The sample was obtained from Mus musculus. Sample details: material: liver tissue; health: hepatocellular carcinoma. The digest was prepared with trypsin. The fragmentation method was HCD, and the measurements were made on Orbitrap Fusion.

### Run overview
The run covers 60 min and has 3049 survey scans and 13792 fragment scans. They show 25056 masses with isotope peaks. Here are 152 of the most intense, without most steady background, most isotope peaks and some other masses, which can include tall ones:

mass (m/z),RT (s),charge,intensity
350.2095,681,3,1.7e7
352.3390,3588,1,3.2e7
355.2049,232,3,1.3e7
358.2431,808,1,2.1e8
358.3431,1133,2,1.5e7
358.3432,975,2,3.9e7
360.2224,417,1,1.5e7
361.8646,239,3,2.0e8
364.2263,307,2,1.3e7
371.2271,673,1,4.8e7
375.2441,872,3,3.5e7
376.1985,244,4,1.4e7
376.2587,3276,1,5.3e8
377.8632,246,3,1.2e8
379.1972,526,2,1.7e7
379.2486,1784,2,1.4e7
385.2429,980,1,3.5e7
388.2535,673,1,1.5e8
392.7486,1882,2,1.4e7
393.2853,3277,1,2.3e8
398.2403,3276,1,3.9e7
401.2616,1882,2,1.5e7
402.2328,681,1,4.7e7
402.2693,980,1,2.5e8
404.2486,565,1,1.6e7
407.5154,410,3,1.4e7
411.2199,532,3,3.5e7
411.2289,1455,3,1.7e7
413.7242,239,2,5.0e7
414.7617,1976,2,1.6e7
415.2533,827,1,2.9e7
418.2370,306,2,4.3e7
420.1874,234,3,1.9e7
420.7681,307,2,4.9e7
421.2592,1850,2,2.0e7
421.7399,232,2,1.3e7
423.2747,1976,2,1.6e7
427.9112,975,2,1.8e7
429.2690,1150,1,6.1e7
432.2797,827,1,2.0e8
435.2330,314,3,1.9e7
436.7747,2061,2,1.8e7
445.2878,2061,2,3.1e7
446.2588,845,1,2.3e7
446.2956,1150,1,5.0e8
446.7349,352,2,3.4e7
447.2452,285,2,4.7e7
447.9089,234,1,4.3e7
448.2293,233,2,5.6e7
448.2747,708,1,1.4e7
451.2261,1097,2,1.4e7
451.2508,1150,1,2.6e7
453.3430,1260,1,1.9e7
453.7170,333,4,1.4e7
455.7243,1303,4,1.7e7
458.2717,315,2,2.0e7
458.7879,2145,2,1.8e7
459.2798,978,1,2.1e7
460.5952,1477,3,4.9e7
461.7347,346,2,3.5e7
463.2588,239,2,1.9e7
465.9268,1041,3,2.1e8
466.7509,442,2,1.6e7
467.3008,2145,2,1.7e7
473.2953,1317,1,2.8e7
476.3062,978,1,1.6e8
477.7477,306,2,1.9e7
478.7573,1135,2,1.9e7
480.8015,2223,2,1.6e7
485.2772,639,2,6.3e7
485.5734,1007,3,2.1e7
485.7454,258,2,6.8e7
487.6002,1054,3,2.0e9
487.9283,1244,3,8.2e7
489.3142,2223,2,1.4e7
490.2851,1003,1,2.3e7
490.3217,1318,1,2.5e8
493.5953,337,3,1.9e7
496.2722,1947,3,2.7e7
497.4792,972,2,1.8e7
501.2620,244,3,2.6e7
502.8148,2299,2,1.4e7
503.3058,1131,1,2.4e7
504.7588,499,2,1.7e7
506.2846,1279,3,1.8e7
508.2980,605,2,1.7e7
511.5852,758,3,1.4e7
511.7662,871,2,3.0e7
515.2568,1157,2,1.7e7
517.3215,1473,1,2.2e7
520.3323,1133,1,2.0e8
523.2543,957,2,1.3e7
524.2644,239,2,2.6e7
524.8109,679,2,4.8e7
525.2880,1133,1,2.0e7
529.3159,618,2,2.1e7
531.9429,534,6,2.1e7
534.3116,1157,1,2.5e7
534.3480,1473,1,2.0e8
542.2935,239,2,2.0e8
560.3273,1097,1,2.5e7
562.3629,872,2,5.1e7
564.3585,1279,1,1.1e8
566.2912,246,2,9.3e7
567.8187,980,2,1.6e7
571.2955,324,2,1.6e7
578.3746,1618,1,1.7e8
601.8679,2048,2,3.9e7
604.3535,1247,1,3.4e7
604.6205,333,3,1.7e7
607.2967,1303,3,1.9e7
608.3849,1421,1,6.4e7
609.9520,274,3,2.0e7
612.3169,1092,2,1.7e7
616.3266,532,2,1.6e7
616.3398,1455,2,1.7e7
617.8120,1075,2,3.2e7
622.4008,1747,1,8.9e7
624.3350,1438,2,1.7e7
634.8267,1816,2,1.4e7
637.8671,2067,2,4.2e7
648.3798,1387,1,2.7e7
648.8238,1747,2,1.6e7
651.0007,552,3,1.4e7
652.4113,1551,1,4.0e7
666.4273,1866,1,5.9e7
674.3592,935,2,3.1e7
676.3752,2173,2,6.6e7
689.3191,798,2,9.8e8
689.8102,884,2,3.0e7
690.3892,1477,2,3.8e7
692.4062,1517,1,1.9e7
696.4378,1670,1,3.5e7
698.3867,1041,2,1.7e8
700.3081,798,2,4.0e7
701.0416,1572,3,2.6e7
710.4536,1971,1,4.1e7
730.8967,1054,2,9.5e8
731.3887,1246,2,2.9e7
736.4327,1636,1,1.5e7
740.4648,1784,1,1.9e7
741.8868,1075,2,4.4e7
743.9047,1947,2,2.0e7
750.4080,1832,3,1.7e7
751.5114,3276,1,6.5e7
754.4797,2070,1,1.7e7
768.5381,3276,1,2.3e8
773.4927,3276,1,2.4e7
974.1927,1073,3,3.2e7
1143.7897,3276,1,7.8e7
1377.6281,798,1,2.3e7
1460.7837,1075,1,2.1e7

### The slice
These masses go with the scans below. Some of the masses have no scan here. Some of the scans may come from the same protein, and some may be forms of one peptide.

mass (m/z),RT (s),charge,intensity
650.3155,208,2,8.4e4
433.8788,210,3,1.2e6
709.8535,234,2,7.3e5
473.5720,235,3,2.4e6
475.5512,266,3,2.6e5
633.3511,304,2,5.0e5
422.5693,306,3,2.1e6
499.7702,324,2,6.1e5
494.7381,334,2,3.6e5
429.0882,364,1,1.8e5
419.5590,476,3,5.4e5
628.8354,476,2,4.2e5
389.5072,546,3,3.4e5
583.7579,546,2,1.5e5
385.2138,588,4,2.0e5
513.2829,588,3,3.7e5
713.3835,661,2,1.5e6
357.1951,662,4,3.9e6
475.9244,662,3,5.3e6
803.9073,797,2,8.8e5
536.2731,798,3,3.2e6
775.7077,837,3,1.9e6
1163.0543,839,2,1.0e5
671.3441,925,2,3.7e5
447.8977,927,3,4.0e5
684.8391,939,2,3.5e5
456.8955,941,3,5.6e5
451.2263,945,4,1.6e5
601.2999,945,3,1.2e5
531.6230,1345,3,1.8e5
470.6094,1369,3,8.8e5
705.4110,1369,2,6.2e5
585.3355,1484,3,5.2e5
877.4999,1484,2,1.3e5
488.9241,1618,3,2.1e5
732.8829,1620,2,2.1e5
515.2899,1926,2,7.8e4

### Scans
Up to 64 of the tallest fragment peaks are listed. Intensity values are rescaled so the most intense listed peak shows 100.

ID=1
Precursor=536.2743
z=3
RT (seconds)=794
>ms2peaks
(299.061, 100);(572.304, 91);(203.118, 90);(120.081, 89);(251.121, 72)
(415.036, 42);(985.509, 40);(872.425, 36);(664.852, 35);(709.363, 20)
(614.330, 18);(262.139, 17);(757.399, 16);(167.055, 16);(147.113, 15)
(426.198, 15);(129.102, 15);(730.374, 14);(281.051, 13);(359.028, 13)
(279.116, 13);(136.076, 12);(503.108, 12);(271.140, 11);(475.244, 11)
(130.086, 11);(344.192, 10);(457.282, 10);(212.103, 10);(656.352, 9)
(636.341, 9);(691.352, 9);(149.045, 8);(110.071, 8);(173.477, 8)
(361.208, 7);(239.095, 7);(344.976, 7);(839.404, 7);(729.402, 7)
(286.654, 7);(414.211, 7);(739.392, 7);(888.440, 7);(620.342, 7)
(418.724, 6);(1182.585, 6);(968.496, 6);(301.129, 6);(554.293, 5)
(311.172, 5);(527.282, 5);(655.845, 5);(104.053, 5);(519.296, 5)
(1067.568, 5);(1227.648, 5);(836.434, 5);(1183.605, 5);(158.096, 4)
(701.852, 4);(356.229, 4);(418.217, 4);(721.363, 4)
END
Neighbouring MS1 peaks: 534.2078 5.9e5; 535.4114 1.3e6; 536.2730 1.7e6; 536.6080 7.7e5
Marked peaks: 104.053 is imm. M, 110.071 is imm. H, 120.081 is imm. F, 129.102 is y(1)-H2O, 130.086 is y(1)-NH3, 136.076 is imm. Y, 147.113 is y(1), 212.103 is internal PN, 251.121 is a(2), 262.139 is y(2), 279.116 is b(2), 286.654 is y(5)++, 301.129 is internal YH, 311.172 is internal PNV, 344.192 is internal TK[+114.0429], 356.229 is internal K[+114.0429]I, 361.208 is y(3), 414.211 is internal IYH, 426.198 is internal PNVD, 519.296 is internal K[+114.0429]IY, 554.293 is y(5)-H2O, 572.304 is y(5), 614.330 is y(9)++, 620.342 is internal TK[+114.0429]IY, 655.845 is y(10)-H2O++, 656.352 is internal K[+114.0429]IYH, 664.852 is y(10)++, 691.352 is y(6)-H2O, 709.363 is y(6), 721.363 is y(11)-H2O++, 730.374 is y(11)++, 872.425 is y(7), 985.509 is y(8), 1227.648 is y(9)
ID: FMTK[+114.0429]IYHPNVDK - very strong, 99%
From: Ubiquitin-conjugating enzyme E2 N (Ube2n, P61089)

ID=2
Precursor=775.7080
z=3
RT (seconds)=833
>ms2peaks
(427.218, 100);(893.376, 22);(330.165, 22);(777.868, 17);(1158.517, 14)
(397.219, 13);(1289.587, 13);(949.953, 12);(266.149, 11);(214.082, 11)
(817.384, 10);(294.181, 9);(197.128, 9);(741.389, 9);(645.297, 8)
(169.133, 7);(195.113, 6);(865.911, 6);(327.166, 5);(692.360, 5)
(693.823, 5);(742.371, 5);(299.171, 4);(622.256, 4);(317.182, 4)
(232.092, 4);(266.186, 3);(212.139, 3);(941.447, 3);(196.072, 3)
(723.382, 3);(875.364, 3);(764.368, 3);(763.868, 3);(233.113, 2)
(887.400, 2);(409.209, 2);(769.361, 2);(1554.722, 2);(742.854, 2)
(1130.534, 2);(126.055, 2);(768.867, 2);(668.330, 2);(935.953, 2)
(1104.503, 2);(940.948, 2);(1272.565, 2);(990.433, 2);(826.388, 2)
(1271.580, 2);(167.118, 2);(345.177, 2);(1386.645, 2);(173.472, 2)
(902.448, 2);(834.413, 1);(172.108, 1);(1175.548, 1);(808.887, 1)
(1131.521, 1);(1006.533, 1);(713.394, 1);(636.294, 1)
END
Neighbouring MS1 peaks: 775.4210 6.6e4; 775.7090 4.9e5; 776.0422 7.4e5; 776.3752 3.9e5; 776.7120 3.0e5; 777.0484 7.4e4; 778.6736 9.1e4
Marked peaks: 167.118 is internal PP-CO, 169.133 is internal PV-CO, 195.113 is internal PP, 197.128 is internal PV, 214.082 is b(3)-H2O, 232.092 is b(3), 233.113 is y(2), 266.149 is internal PPA, 294.181 is internal PPV, 317.182 is a(4), 327.166 is b(4)-H2O, 330.165 is y(3), 345.177 is b(4), 397.219 is internal PGK[+114.0429], 409.209 is y(4)-H2O, 427.218 is y(4), 622.256 is internal PHSGQD, 692.360 is y(7), 713.394 is a(7), 723.382 is b(7)-H2O, 741.389 is b(7), 817.384 is b(16)++, 865.911 is b(17)++, 940.948 is b(19)-H2O++, 941.447 is b(19)-NH3++, 949.953 is b(19)++
ID: GSSLPGK[+114.0429]PSSPHSGQDPPAPPVD - strong, 90%
From: Small integral membrane protein 14 (Smim14, Q91VT8)

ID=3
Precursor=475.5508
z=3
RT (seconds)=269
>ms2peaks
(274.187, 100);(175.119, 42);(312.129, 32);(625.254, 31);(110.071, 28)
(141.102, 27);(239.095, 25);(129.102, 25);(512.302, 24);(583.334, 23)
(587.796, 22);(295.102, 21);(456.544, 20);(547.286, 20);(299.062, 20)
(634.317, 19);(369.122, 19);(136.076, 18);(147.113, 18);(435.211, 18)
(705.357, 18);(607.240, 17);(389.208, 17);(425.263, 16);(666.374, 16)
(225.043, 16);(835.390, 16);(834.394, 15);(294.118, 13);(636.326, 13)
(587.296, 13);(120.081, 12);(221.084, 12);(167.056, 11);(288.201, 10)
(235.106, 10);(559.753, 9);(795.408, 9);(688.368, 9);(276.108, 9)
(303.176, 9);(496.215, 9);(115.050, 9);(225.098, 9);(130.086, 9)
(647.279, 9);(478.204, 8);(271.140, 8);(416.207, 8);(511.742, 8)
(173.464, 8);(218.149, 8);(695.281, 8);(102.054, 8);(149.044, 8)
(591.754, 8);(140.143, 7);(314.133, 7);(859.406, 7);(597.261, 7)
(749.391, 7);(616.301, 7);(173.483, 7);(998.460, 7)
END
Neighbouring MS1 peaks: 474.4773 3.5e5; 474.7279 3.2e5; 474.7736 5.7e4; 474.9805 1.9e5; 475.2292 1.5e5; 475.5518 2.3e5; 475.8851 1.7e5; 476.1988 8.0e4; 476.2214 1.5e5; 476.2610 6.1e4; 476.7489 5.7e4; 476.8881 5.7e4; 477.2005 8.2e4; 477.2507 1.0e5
Marked peaks: 102.054 is imm. E, 110.071 is imm. H, 136.076 is imm. Y, 175.119 is y(1), 288.201 is y(2), 425.263 is y(3), 511.742 is y(8)++, 512.302 is y(4), 559.753 is y(9)-CH4SO++, 583.334 is y(5), 591.754 is y(9)++, 695.281 is b(4), 795.408 is y(7)-CH4SO, 859.406 is y(7)
ID: K[+114.0429]C[+57.0215]YEM[+15.9949]ASHLR - very strong, 99%
From: Profilin-1 (Pfn1, P62962)

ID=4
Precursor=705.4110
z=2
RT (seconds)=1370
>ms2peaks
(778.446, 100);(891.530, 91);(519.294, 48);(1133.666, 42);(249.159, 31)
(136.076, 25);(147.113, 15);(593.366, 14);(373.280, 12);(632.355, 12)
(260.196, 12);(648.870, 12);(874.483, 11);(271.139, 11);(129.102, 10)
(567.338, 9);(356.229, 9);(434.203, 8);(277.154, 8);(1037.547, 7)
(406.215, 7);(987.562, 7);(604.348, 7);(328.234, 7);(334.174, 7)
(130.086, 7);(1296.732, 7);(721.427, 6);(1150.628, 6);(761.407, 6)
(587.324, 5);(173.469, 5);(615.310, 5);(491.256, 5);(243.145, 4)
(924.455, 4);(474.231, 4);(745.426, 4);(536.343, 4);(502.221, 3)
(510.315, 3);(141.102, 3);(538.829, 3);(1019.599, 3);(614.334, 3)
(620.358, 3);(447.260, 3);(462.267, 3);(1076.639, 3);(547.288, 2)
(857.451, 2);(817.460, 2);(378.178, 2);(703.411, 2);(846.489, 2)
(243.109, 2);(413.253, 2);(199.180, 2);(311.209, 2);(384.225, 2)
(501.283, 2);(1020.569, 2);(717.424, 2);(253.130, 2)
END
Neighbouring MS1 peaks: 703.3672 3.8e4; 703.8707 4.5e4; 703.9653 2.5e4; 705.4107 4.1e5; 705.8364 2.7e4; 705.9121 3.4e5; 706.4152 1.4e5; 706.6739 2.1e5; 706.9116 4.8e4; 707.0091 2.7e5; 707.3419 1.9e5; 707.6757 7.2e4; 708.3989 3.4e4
Marked peaks: 129.102 is y(1)-H2O, 130.086 is y(1)-NH3, 136.076 is imm. Y, 147.113 is y(1), 243.109 is internal GQG, 249.159 is a(2), 260.196 is y(2), 277.154 is b(2), 328.234 is internal K[+114.0429]I-CO, 334.174 is internal GYL, 356.229 is internal K[+114.0429]I, 373.280 is y(3), 413.253 is internal K[+114.0429]IG, 447.260 is internal GYLI, 501.283 is b(3)-H2O, 519.294 is b(3), 536.343 is y(4), 567.338 is y(9)++, 593.366 is y(5), 632.355 is b(10)++, 648.870 is y(10)++, 721.427 is y(6), 761.407 is y(7)-NH3, 778.446 is y(7), 817.460 is b(6), 846.489 is a(7), 857.451 is b(7)-NH3, 874.483 is b(7), 891.530 is y(8), 1037.547 is b(8), 1133.666 is y(9), 1150.628 is b(9), 1296.732 is y(10)
ID: IYK[+114.0429]IGQGYLIK - very strong, 99%
From: Large ribosomal subunit protein uL3 (Rpl3, P27659)

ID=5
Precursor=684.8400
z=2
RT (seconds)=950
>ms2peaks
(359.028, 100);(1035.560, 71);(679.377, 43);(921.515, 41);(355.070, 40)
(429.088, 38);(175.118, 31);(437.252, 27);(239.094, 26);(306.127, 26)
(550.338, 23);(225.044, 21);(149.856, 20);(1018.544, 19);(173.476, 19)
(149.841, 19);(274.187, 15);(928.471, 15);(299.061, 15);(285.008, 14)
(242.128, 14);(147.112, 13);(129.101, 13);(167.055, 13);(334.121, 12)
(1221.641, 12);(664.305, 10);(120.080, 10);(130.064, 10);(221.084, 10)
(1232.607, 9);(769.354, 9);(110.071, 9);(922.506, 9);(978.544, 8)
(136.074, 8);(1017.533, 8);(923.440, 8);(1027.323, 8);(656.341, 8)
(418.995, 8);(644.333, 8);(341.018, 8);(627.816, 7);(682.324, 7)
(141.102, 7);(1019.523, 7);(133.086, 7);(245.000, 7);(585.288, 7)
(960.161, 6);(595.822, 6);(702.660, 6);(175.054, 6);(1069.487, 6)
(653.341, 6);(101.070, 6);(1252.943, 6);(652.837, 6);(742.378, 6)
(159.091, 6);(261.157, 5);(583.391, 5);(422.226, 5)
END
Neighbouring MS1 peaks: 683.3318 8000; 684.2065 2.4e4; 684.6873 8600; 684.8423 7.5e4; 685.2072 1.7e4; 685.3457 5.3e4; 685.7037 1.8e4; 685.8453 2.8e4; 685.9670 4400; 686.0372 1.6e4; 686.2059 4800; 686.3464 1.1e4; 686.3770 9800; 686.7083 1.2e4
Marked peaks: 136.074 is imm. Y, 159.091 is imm. W, 175.118 is y(1), 274.187 is y(2), 306.127 is a(2), 334.121 is b(2), 437.252 is y(3), 550.338 is y(4), 652.837 is precursor-CH4SO++, 653.341 is precursor-CH4SO++ 13C, 679.377 is y(5), 921.515 is y(6), 1017.533 is y(7)-H2O, 1018.544 is y(7)-NH3, 1035.560 is y(7), 1221.641 is y(8)
ID: M[+15.9949]WNK[+114.0429]ELYVR - very strong, 99%
From: Ubiquitin carboxyl-terminal hydrolase 24 (Usp24, B1AY13)

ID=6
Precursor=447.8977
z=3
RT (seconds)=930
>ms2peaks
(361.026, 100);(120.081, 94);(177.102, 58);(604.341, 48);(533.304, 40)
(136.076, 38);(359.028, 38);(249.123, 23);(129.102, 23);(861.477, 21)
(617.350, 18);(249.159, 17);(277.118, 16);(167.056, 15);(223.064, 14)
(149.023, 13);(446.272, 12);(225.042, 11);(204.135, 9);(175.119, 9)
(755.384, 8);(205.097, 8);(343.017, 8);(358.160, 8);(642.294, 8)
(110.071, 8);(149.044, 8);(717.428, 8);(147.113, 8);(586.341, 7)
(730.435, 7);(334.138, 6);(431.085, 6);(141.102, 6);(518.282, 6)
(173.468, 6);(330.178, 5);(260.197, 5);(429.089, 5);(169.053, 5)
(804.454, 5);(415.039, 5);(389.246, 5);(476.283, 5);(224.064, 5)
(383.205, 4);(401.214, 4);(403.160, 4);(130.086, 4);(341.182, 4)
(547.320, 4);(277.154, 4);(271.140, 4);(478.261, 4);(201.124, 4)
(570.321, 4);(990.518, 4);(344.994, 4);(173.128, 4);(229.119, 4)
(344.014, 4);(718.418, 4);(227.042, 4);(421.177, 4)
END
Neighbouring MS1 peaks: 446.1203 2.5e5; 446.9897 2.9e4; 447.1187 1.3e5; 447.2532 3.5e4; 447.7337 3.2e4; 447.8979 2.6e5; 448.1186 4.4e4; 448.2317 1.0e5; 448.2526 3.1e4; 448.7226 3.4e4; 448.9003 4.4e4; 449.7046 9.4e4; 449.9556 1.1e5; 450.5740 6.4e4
Marked peaks: 120.081 is imm. F, 129.102 is y(1)-H2O, 130.086 is y(1)-NH3, 147.113 is y(1), 177.102 is a(2), 204.135 is y(2), 205.097 is b(2), 334.138 is internal FEG, 383.205 is internal ASK[+114.0429]-H2O, 401.214 is internal ASK[+114.0429], 446.272 is y(3), 533.304 is y(4), 604.341 is y(5), 717.428 is y(6), 804.454 is y(7), 861.477 is y(8), 990.518 is y(9)
ID: GFFEGSIASK[+114.0429]GK - very strong, 99%
From: Coatomer subunit alpha (Copa, Q8CIE6)

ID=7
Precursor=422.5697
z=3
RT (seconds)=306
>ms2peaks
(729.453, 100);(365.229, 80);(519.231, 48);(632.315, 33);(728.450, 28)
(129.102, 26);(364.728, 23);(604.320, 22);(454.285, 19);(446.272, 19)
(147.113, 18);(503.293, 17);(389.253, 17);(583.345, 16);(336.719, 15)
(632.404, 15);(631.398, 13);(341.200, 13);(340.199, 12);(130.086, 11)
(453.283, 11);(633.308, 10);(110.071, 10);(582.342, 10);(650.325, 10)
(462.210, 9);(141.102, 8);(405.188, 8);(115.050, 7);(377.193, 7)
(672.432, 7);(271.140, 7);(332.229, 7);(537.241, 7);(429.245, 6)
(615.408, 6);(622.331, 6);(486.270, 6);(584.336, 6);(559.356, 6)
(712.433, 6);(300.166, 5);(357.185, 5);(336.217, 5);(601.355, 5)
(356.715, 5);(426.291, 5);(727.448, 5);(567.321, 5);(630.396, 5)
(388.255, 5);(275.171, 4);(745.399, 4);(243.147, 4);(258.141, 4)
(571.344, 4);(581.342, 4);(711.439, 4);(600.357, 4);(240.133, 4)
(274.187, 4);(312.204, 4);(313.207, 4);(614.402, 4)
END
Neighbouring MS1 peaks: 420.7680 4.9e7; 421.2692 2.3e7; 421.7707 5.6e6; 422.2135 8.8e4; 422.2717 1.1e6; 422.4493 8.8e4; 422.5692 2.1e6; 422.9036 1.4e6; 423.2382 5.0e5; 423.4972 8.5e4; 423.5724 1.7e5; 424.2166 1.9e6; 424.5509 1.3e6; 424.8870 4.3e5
Marked peaks: 110.071 is imm. H, 115.050 is internal GG, 129.102 is y(1)-H2O, 130.086 is y(1)-NH3, 147.113 is y(1), 357.185 is internal NK[+114.0429], 389.253 is y(2), 405.188 is b(4)-H2O, 462.210 is b(5)-H2O, 486.270 is y(3)-NH3, 503.293 is y(3), 519.231 is b(6)-H2O, 537.241 is b(6), 622.331 is a(7), 632.315 is b(7)-H2O, 650.325 is b(7), 712.433 is y(5)-NH3, 745.399 is b(8)-H2O
ID: EGVHGGLINK[+114.0429]K - very strong, 99%
From: Profilin-1 (Pfn1, P62962)

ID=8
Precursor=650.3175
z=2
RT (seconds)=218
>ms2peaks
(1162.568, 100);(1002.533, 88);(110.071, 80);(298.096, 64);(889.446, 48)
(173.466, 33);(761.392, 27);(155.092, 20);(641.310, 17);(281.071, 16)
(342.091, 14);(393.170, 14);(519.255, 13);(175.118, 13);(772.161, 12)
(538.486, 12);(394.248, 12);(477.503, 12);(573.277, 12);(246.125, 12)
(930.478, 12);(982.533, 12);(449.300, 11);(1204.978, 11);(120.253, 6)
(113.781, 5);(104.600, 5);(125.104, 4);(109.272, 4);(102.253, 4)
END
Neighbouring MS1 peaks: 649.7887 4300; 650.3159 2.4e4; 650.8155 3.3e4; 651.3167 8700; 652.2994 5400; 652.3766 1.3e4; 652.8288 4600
Marked peaks: 110.071 is imm. H, 175.118 is y(1), 298.096 is b(2), 393.170 is b(3)-H2O, 519.255 is y(4), 573.277 is y(8)-NH3++, 641.310 is precursor-H2O++, 761.392 is y(5), 889.446 is y(6), 1002.533 is y(7), 1162.568 is y(8)
ID: HC[+57.0215]IQK[+114.0429]SQER - very strong, 99%
From: Argininosuccinate synthase (Ass1, P16460)

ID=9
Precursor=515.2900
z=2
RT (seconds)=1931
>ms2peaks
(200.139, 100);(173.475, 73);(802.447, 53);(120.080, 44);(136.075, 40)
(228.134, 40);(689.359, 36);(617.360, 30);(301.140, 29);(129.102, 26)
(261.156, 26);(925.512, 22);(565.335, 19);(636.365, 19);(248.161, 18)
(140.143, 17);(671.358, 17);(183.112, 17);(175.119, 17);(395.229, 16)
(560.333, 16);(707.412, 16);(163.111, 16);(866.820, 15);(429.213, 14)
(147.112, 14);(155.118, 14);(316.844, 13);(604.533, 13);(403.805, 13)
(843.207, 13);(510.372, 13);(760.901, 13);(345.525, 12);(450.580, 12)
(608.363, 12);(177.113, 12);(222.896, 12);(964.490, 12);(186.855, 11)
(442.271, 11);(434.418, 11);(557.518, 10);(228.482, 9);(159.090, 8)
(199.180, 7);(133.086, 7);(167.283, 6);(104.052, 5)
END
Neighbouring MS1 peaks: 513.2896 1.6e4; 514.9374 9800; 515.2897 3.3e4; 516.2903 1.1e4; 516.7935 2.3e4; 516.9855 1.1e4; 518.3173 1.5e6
Marked peaks: -
ID: unknown

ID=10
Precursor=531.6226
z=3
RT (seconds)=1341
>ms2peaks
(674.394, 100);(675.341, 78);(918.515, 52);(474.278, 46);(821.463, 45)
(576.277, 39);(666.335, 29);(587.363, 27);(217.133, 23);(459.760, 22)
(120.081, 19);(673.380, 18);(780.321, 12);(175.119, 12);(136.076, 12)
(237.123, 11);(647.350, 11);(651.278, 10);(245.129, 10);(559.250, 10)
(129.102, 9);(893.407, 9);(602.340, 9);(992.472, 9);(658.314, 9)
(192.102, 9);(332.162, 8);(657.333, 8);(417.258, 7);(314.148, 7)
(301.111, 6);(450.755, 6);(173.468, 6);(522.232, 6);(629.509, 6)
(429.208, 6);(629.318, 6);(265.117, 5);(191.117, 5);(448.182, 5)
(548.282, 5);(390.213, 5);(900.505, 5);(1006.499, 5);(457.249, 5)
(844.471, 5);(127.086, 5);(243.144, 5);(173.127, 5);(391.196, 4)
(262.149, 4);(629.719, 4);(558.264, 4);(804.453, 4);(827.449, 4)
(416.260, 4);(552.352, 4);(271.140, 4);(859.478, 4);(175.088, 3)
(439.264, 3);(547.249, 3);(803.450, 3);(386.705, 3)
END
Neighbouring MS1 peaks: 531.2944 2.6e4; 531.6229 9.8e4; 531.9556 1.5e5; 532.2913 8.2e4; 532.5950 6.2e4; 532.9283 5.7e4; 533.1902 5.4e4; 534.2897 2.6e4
Marked peaks: 120.081 is imm. F, 175.119 is y(1), 217.133 is internal PF-CO, 243.144 is b(2), 245.129 is internal PF, 301.111 is internal NDA, 314.148 is internal PFS-H2O, 332.162 is internal PFS, 386.705 is b(7)++, 417.258 is y(2), 429.208 is b(4), 448.182 is internal NDAF, 450.755 is y(7)-H2O++, 457.249 is y(3)-NH3, 459.760 is y(7)++, 474.278 is y(3), 548.282 is a(5), 558.264 is b(5)-H2O, 559.250 is b(5)-NH3, 576.277 is b(5), 587.363 is y(4), 647.350 is a(6), 657.333 is b(6)-H2O, 658.314 is b(6)-NH3, 674.394 is y(5), 675.341 is b(6), 803.450 is y(6)-H2O, 821.463 is y(6), 900.505 is y(7)-H2O, 918.515 is y(7), 1006.499 is b(9)
ID: KNDAFVPFSIGK[+114.0429]R - very strong, 99%
From: Cytochrome P450 2A5 (Cyp2a5, P20852)

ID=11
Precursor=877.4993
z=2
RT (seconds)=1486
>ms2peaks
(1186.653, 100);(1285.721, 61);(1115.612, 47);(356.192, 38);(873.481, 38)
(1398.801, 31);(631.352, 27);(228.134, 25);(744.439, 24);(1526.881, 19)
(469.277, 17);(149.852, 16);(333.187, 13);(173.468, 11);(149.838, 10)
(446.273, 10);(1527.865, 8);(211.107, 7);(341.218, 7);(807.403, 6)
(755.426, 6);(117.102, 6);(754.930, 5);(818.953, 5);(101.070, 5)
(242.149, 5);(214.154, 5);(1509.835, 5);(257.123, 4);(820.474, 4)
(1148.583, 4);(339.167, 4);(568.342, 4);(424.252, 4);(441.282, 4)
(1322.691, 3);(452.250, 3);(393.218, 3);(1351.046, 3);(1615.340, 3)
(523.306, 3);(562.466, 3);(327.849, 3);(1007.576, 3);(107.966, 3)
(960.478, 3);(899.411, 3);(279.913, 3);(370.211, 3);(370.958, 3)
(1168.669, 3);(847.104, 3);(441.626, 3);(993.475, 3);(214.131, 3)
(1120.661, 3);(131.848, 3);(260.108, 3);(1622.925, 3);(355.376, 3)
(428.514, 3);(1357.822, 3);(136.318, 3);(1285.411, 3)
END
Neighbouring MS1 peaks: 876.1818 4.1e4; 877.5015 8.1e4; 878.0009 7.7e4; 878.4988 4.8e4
Marked peaks: 101.070 is imm. Q, 211.107 is b(2)-NH3, 214.154 is internal QL-CO, 228.134 is b(2), 242.149 is internal QL, 257.123 is internal QQ, 333.187 is y(3), 339.167 is b(3)-NH3, 341.218 is internal QLV, 356.192 is b(3), 370.211 is internal QQL, 441.282 is a(4), 446.273 is y(4), 452.250 is b(4)-NH3, 469.277 is b(4), 568.342 is b(5), 631.352 is y(6), 744.439 is y(7), 754.930 is y(13)-H2O++, 755.426 is y(13)-NH3++, 818.953 is y(14)-H2O++, 873.481 is y(8), 1115.612 is y(9), 1186.653 is y(10), 1285.721 is y(11), 1398.801 is y(12), 1509.835 is y(13)-NH3, 1526.881 is y(13)
ID: VQQLVAK[+114.0429]ELGQIGTR - very strong, 99%
From: Lipid droplet-regulating VLDL assembly factor AUP1 (Aup1, P70295)

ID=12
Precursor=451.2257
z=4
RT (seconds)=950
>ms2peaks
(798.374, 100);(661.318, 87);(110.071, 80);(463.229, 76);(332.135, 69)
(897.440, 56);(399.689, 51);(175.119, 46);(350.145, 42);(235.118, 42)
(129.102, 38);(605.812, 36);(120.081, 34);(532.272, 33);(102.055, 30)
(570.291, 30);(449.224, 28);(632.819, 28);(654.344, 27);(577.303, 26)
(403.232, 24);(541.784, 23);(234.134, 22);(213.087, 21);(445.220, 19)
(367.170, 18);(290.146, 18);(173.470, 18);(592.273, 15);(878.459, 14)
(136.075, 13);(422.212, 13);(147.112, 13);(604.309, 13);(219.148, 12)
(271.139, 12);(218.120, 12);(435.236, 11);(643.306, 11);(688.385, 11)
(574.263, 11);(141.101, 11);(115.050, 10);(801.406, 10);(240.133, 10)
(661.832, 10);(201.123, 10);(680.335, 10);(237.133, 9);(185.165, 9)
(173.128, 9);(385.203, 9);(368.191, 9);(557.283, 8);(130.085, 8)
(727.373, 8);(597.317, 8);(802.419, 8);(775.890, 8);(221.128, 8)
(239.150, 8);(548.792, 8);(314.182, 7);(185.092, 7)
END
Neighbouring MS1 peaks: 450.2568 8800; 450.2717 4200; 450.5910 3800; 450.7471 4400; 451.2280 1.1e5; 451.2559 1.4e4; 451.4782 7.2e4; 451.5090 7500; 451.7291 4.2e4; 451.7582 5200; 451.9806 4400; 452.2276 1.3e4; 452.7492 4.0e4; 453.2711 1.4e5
Marked peaks: 102.055 is imm. E, 110.071 is imm. H, 175.119 is y(1), 185.092 is internal PD-CO, 213.087 is internal PD, 235.118 is b(2), 237.133 is internal VH, 290.146 is y(2), 314.182 is internal AK[+114.0429], 332.135 is b(3)-H2O, 350.145 is b(3), 399.689 is y(6)++, 403.232 is y(3), 435.236 is a(4), 445.220 is b(4)-H2O, 449.224 is y(7)++, 463.229 is b(4), 532.272 is y(4), 570.291 is y(8)++, 574.263 is b(5)-H2O, 592.273 is b(5), 605.812 is y(9)++, 643.306 is y(5)-H2O, 661.318 is y(5), 798.374 is y(6), 897.440 is y(7)
ID: HPDIEAK[+114.0429]VHEEIDR - very strong, 99%
From: Cytochrome P450 2A5 (Cyp2a5, P20852)

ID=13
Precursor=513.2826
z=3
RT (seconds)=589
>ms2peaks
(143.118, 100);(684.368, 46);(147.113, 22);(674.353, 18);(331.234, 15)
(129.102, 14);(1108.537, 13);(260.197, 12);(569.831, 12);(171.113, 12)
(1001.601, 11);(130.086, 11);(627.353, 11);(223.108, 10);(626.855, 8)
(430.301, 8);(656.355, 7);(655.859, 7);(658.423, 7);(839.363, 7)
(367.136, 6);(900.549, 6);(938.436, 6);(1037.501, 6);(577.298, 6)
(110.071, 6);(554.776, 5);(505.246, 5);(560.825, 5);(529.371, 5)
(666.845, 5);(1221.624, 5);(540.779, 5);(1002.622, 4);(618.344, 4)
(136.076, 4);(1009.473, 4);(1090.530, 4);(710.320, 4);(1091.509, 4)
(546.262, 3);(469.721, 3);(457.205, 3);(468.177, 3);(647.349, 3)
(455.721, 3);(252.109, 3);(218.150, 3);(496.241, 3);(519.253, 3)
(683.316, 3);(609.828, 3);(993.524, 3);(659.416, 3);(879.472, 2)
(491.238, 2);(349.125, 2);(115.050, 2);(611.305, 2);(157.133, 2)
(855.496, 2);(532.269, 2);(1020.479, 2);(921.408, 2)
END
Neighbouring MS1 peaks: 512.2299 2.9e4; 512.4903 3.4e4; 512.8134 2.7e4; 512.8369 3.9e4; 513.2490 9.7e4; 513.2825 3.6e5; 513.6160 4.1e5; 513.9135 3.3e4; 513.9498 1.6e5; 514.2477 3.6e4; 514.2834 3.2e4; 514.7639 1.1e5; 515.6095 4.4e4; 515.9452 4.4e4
Marked peaks: 110.071 is imm. H, 129.102 is y(1)-H2O, 130.086 is y(1)-NH3, 143.118 is a(2), 147.113 is y(1), 171.113 is b(2), 252.109 is internal NH, 260.197 is y(2), 331.234 is y(3), 367.136 is internal DNH, 430.301 is y(4), 529.371 is y(5), 546.262 is b(9)-NH3++, 554.776 is b(9)++, 560.825 is y(9)-H2O++, 569.831 is y(9)++, 618.344 is y(10)-NH3++, 626.855 is y(10)++, 627.353 is y(10)++ 13C, 684.368 is y(11)++, 900.549 is y(7), 1001.601 is y(8), 1009.473 is b(8), 1090.530 is b(9)-H2O, 1091.509 is b(9)-NH3, 1108.537 is b(9)
ID: GIDNHTK[+114.0429]EVVAIK - very strong, 99%
From: Serine/threonine-protein kinase 25 (Stk25, Q9Z2W1)

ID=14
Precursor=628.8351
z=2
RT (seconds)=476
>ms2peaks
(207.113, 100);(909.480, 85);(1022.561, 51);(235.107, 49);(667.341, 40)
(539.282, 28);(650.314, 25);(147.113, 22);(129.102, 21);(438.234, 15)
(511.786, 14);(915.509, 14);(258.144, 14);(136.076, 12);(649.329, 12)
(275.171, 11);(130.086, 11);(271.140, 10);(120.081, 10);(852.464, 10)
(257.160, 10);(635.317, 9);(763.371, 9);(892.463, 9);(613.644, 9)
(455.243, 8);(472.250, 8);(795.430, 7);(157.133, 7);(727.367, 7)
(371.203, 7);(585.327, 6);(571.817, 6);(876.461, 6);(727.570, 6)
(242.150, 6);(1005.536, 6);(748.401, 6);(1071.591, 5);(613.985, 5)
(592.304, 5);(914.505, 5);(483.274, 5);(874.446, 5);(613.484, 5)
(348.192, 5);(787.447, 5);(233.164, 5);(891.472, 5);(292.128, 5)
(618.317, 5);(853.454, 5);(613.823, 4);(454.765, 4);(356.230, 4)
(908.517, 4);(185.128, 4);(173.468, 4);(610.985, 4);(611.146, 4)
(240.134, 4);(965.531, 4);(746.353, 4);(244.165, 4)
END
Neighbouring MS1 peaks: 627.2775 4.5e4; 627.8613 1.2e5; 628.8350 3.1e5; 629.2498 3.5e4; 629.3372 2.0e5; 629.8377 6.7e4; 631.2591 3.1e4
Marked peaks: 120.081 is imm. F, 129.102 is y(1)-H2O, 130.086 is y(1)-NH3, 136.076 is imm. Y, 147.113 is y(1), 207.113 is a(2), 235.107 is b(2), 257.160 is y(2)-H2O, 258.144 is y(2)-NH3, 275.171 is y(2), 292.128 is internal YQ, 348.192 is b(3), 356.230 is internal IK[+114.0429], 371.203 is internal K[+114.0429]Q, 438.234 is y(3), 455.243 is y(6)++, 472.250 is internal K[+114.0429]QT, 511.786 is y(7)++, 539.282 is y(4), 635.317 is internal K[+114.0429]QTY, 649.329 is y(5)-H2O, 650.314 is y(5)-NH3, 667.341 is y(5), 891.472 is y(6)-H2O, 909.480 is y(6), 1005.536 is y(7)-NH3, 1022.561 is y(7)
ID: SFIK[+114.0429]QTYQK - very strong, 99%
From: Ubiquitin carboxyl-terminal hydrolase 24 (Usp24, B1AY13)

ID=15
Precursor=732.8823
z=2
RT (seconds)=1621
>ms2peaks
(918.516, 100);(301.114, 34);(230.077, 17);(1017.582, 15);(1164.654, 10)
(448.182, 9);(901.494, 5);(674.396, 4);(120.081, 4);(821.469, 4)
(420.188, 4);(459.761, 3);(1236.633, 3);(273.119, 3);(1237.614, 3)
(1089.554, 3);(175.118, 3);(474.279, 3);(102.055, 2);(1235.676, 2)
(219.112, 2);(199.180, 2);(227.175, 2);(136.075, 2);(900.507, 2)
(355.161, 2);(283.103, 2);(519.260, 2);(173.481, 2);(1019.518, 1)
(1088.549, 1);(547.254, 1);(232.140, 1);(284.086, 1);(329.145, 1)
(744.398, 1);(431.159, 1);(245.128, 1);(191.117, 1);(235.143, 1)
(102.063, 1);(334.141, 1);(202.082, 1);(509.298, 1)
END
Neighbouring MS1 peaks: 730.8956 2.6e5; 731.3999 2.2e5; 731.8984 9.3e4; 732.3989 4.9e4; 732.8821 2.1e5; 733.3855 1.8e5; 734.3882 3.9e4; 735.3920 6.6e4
Relative to scan 10, the neutral mass is about 128.10 Da lighter. Recurring here: scan 10's y(1), y(3), y(5), y(6), y(7) and y(7)++. Shifted by that mass: that scan's b(4) to 301.114 (b(3) here), b(5) to 448.182 (b(4) here), b(6) to 547.254 (b(5) here).
Marked peaks: 120.081 is imm. F, 175.118 is y(1), 191.117 is internal AF-CO, 202.082 is a(2), 219.112 is internal AF, 230.077 is b(2), 245.128 is internal PF, 273.119 is a(3), 283.103 is b(3)-H2O, 284.086 is b(3)-NH3, 301.114 is b(3), 334.141 is internal DAF, 420.188 is a(4), 431.159 is b(4)-NH3, 448.182 is b(4), 459.761 is y(7)++, 474.279 is y(3), 509.298 is y(8)++, 519.260 is a(5), 547.254 is b(5), 674.396 is y(5), 744.398 is internal PFSIGK[+114.0429], 821.469 is y(6), 900.507 is y(7)-H2O, 901.494 is y(7)-NH3, 918.516 is y(7), 1017.582 is y(8), 1164.654 is y(9), 1235.676 is y(10)
ID: NDAFVPFSIGK[+114.0429]R - very strong, 99%
From: Cytochrome P450 2A5 (Cyp2a5, P20852)

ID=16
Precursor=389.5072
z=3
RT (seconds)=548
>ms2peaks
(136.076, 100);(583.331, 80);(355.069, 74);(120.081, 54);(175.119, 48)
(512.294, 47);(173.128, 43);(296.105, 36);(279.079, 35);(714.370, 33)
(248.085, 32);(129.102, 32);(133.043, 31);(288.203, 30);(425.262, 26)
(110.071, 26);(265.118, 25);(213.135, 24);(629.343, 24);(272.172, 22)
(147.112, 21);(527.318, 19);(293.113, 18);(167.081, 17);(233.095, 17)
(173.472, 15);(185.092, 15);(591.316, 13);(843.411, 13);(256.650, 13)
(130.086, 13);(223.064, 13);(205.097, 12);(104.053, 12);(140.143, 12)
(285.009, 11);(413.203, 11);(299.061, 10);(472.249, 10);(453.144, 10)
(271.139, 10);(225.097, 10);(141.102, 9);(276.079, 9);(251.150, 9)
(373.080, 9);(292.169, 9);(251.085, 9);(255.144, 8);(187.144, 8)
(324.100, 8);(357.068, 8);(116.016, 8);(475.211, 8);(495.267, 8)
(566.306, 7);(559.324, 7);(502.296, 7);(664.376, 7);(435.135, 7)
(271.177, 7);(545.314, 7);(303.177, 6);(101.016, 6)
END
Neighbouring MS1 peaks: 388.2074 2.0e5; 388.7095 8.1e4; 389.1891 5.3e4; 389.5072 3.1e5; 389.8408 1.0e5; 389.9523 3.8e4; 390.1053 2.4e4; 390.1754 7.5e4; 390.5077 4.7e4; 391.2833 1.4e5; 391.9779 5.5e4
Compared with scan 3, this peptide measures about 258.13 Da lighter. The peaks in common include that scan's y(1), y(2), y(3), y(4) and y(5).
Marked peaks: 104.053 is imm. M, 110.071 is imm. H, 133.043 is a(1), 136.076 is imm. Y, 175.119 is y(1), 213.135 is y(3)++, 225.097 is internal SH, 251.150 is internal HL, 256.650 is y(4)++, 265.118 is internal YE-CO, 271.177 is y(2)-NH3, 288.203 is y(2), 292.169 is y(5)++, 293.113 is internal YE, 296.105 is a(2), 324.100 is b(2), 413.203 is y(7)-H2O++, 425.262 is y(3), 435.135 is b(3)-H2O, 453.144 is b(3), 495.267 is y(4)-NH3, 512.294 is y(4), 566.306 is y(5)-NH3, 583.331 is y(5), 714.370 is y(6), 843.411 is y(7)
ID: C[+57.0215]YEMASHLR - very strong, 99%
From: Profilin-1 (Pfn1, P62962)

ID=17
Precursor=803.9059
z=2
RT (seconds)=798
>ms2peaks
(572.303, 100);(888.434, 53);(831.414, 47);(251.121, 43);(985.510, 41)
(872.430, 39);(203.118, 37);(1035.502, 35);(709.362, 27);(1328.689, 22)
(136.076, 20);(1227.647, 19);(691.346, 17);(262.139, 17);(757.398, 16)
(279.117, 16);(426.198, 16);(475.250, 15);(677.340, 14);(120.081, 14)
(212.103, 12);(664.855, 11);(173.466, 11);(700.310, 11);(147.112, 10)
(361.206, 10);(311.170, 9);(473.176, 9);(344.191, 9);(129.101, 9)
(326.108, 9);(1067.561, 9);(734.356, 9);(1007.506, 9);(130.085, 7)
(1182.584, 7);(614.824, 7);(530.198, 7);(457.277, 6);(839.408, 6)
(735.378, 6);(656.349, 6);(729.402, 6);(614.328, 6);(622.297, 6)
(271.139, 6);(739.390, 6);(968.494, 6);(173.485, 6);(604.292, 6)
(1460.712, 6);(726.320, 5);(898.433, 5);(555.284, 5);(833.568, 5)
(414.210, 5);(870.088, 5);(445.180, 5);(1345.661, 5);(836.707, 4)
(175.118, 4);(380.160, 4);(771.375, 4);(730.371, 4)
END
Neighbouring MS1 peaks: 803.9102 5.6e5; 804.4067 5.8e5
Same neutral mass as scan 1, in a different charge state and at about the same time. Recurring here: scan 1's y(5), y(6), y(7), y(8), y(9), y(9)++, y(10)++ and y(11)++.
Marked peaks: 120.081 is imm. F, 129.101 is y(1)-H2O, 130.085 is y(1)-NH3, 136.076 is imm. Y, 147.112 is y(1), 212.103 is internal PN, 251.121 is a(2), 262.139 is y(2), 279.117 is b(2), 311.170 is internal PNV, 344.191 is internal TK[+114.0429], 361.206 is y(3), 380.160 is b(3), 414.210 is internal IYH, 426.198 is internal PNVD, 457.277 is internal TK[+114.0429]I, 475.250 is y(4), 555.284 is y(5)-NH3, 572.303 is y(5), 604.292 is b(4)-H2O, 614.328 is y(9)++, 614.824 is y(9)++ 13C, 622.297 is b(4), 656.349 is y(10)-NH3++, 664.855 is y(10)++, 691.346 is y(6)-H2O, 709.362 is y(6), 730.371 is y(11)++, 735.378 is b(5), 872.430 is y(7), 898.433 is b(6), 968.494 is y(8)-NH3, 985.510 is y(8), 1007.506 is a(7), 1035.502 is b(7), 1227.647 is y(9), 1328.689 is y(10), 1345.661 is b(10), 1460.712 is b(11)
ID: FMTK[+114.0429]IYHPNVDK - very strong, 99%
From: Ubiquitin-conjugating enzyme E2 N (Ube2n, P61089)

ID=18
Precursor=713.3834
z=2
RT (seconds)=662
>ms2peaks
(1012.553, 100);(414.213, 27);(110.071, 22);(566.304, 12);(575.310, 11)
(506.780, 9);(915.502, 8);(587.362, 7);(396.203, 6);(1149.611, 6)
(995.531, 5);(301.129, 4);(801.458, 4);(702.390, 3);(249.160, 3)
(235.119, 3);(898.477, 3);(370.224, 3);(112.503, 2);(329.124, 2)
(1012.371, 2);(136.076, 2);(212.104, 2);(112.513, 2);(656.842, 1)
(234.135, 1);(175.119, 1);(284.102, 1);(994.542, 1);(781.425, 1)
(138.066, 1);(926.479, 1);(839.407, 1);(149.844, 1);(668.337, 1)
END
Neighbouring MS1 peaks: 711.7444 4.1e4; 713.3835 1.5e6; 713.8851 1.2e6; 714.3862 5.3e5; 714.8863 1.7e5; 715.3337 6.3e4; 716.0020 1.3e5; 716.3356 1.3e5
Marked peaks: 110.071 is imm. H, 136.076 is imm. Y, 175.119 is y(1), 212.104 is internal PN, 235.119 is internal HP, 249.160 is a(2), 301.129 is internal YH, 396.203 is b(3)-H2O, 414.213 is b(3), 506.780 is y(8)++, 566.304 is y(9)-H2O++, 575.310 is y(9)++, 587.362 is y(4), 656.842 is y(10)++, 668.337 is internal PNVDK[+114.0429], 702.390 is y(5), 781.425 is internal PNVDK[+114.0429]L, 801.458 is y(6), 839.407 is b(7), 898.477 is y(7)-NH3, 915.502 is y(7), 994.542 is y(8)-H2O, 995.531 is y(8)-NH3, 1012.553 is y(8), 1149.611 is y(9)
ID: IYHPNVDK[+114.0429]LGR - very strong, 99%
From: Ubiquitin-conjugating enzyme E2 N (Ube2n, P61089)

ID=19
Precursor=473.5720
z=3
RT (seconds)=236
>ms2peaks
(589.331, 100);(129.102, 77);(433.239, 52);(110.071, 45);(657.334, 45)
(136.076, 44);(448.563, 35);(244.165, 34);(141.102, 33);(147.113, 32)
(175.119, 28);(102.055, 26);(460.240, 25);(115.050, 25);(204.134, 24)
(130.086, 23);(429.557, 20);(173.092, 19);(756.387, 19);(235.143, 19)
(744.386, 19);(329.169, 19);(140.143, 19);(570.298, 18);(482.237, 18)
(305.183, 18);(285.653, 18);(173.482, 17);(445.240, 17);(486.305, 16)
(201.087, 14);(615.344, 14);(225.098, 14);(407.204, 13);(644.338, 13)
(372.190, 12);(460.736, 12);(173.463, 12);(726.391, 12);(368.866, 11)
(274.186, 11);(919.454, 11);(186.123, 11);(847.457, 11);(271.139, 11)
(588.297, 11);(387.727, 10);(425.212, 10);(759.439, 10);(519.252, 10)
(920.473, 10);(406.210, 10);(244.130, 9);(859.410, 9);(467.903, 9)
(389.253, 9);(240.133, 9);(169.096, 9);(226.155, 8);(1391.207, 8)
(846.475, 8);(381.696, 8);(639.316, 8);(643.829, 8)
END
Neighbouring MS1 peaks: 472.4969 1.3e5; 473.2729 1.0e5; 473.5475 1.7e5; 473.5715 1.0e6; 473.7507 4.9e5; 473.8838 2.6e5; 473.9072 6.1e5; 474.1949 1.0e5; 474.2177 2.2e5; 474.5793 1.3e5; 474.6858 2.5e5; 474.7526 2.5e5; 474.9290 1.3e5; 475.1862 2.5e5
Marked peaks: 102.055 is a(1), 110.071 is imm. H, 129.102 is y(1)-H2O, 130.086 is y(1)-NH3, 136.076 is imm. Y, 147.113 is y(1), 186.123 is y(2)-H2O, 204.134 is y(2), 285.653 is y(6)++, 305.183 is y(3), 329.169 is y(7)++, 381.696 is b(6)++, 425.212 is b(7)++, 433.239 is y(5), 460.240 is y(9)++, 467.903 is precursor-NH3+++, 482.237 is b(4)-H2O, 570.298 is y(6), 639.316 is y(7)-H2O, 657.334 is y(7), 756.387 is y(8), 919.454 is y(9)
ID: EGAK[+114.0429]YVSHGATGK - very strong, 99%
From: Argininosuccinate synthase (Ass1, P16460)

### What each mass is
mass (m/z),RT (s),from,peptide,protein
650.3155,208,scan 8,HC[+57.0215]IQK[+114.0429]SQER,Ass1
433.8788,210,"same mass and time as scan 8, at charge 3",HC[+57.0215]IQK[+114.0429]SQER,Ass1
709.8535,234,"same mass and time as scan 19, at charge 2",EGAK[+114.0429]YVSHGATGK,Ass1
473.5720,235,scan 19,EGAK[+114.0429]YVSHGATGK,Ass1
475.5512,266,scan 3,K[+114.0429]C[+57.0215]YEM[+15.9949]ASHLR,Pfn1
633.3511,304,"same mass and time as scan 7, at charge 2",EGVHGGLINK[+114.0429]K,Pfn1
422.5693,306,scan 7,EGVHGGLINK[+114.0429]K,Pfn1
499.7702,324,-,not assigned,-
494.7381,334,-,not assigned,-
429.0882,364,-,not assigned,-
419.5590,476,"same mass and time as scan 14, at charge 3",SFIK[+114.0429]QTYQK,Usp24
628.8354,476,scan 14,SFIK[+114.0429]QTYQK,Usp24
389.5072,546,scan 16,C[+57.0215]YEMASHLR,Pfn1
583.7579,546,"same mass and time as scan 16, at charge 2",C[+57.0215]YEMASHLR,Pfn1
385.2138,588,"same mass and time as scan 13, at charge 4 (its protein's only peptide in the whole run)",GIDNHTK[+114.0429]EVVAIK,Stk25 (rests on one peptide)
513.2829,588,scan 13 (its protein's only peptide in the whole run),GIDNHTK[+114.0429]EVVAIK,Stk25 (rests on one peptide)
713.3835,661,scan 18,IYHPNVDK[+114.0429]LGR,Ube2n
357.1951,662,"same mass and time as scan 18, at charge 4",IYHPNVDK[+114.0429]LGR,Ube2n
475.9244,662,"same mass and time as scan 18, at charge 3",IYHPNVDK[+114.0429]LGR,Ube2n
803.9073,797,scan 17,FMTK[+114.0429]IYHPNVDK,Ube2n
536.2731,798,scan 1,FMTK[+114.0429]IYHPNVDK,Ube2n
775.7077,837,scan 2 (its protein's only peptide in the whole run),GSSLPGK[+114.0429]PSSPHSGQDPPAPPVD,Smim14 (rests on one peptide)
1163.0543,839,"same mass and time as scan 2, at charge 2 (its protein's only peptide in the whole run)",GSSLPGK[+114.0429]PSSPHSGQDPPAPPVD,Smim14 (rests on one peptide)
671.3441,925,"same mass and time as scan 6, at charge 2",GFFEGSIASK[+114.0429]GK,Copa
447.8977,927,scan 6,GFFEGSIASK[+114.0429]GK,Copa
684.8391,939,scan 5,M[+15.9949]WNK[+114.0429]ELYVR,Usp24
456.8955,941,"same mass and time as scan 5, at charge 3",M[+15.9949]WNK[+114.0429]ELYVR,Usp24
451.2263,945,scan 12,HPDIEAK[+114.0429]VHEEIDR,Cyp2a5
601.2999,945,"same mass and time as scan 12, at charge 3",HPDIEAK[+114.0429]VHEEIDR,Cyp2a5
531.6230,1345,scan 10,KNDAFVPFSIGK[+114.0429]R,Cyp2a5
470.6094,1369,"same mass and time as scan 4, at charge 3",IYK[+114.0429]IGQGYLIK,Rpl3
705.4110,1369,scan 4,IYK[+114.0429]IGQGYLIK,Rpl3
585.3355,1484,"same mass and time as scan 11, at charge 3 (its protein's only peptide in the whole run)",VQQLVAK[+114.0429]ELGQIGTR,Aup1 (rests on one peptide)
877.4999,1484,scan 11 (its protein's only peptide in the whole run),VQQLVAK[+114.0429]ELGQIGTR,Aup1 (rests on one peptide)
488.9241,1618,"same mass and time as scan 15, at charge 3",NDAFVPFSIGK[+114.0429]R,Cyp2a5
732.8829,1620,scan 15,NDAFVPFSIGK[+114.0429]R,Cyp2a5
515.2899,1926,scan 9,not assigned,-

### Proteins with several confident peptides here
- Scans 1, 17 and 18: 2 peptides of Ubiquitin-conjugating enzyme E2 N (Ube2n, P61089). These scans cover residues 71-85 of its 152 residues.
- Scans 3, 7 and 16: 3 peptides of Profilin-1 (Pfn1, P62962). These scans cover residues 117-136 of its 140 residues.
- Scans 5 and 14: 2 peptides of Ubiquitin carboxyl-terminal hydrolase 24 (Usp24, B1AY13). These scans cover residues 642-650 and 1758-1766 of its 2617 residues.
- Scans 8 and 19: 2 peptides of Argininosuccinate synthase (Ass1, P16460). These scans cover residues 109-121 and 336-344 of its 412 residues.
- Scans 10, 12 and 15: 3 peptides of Cytochrome P450 2A5 (Cyp2a5, P20852). These scans cover residues 320-333 and 425-437 of its 494 residues.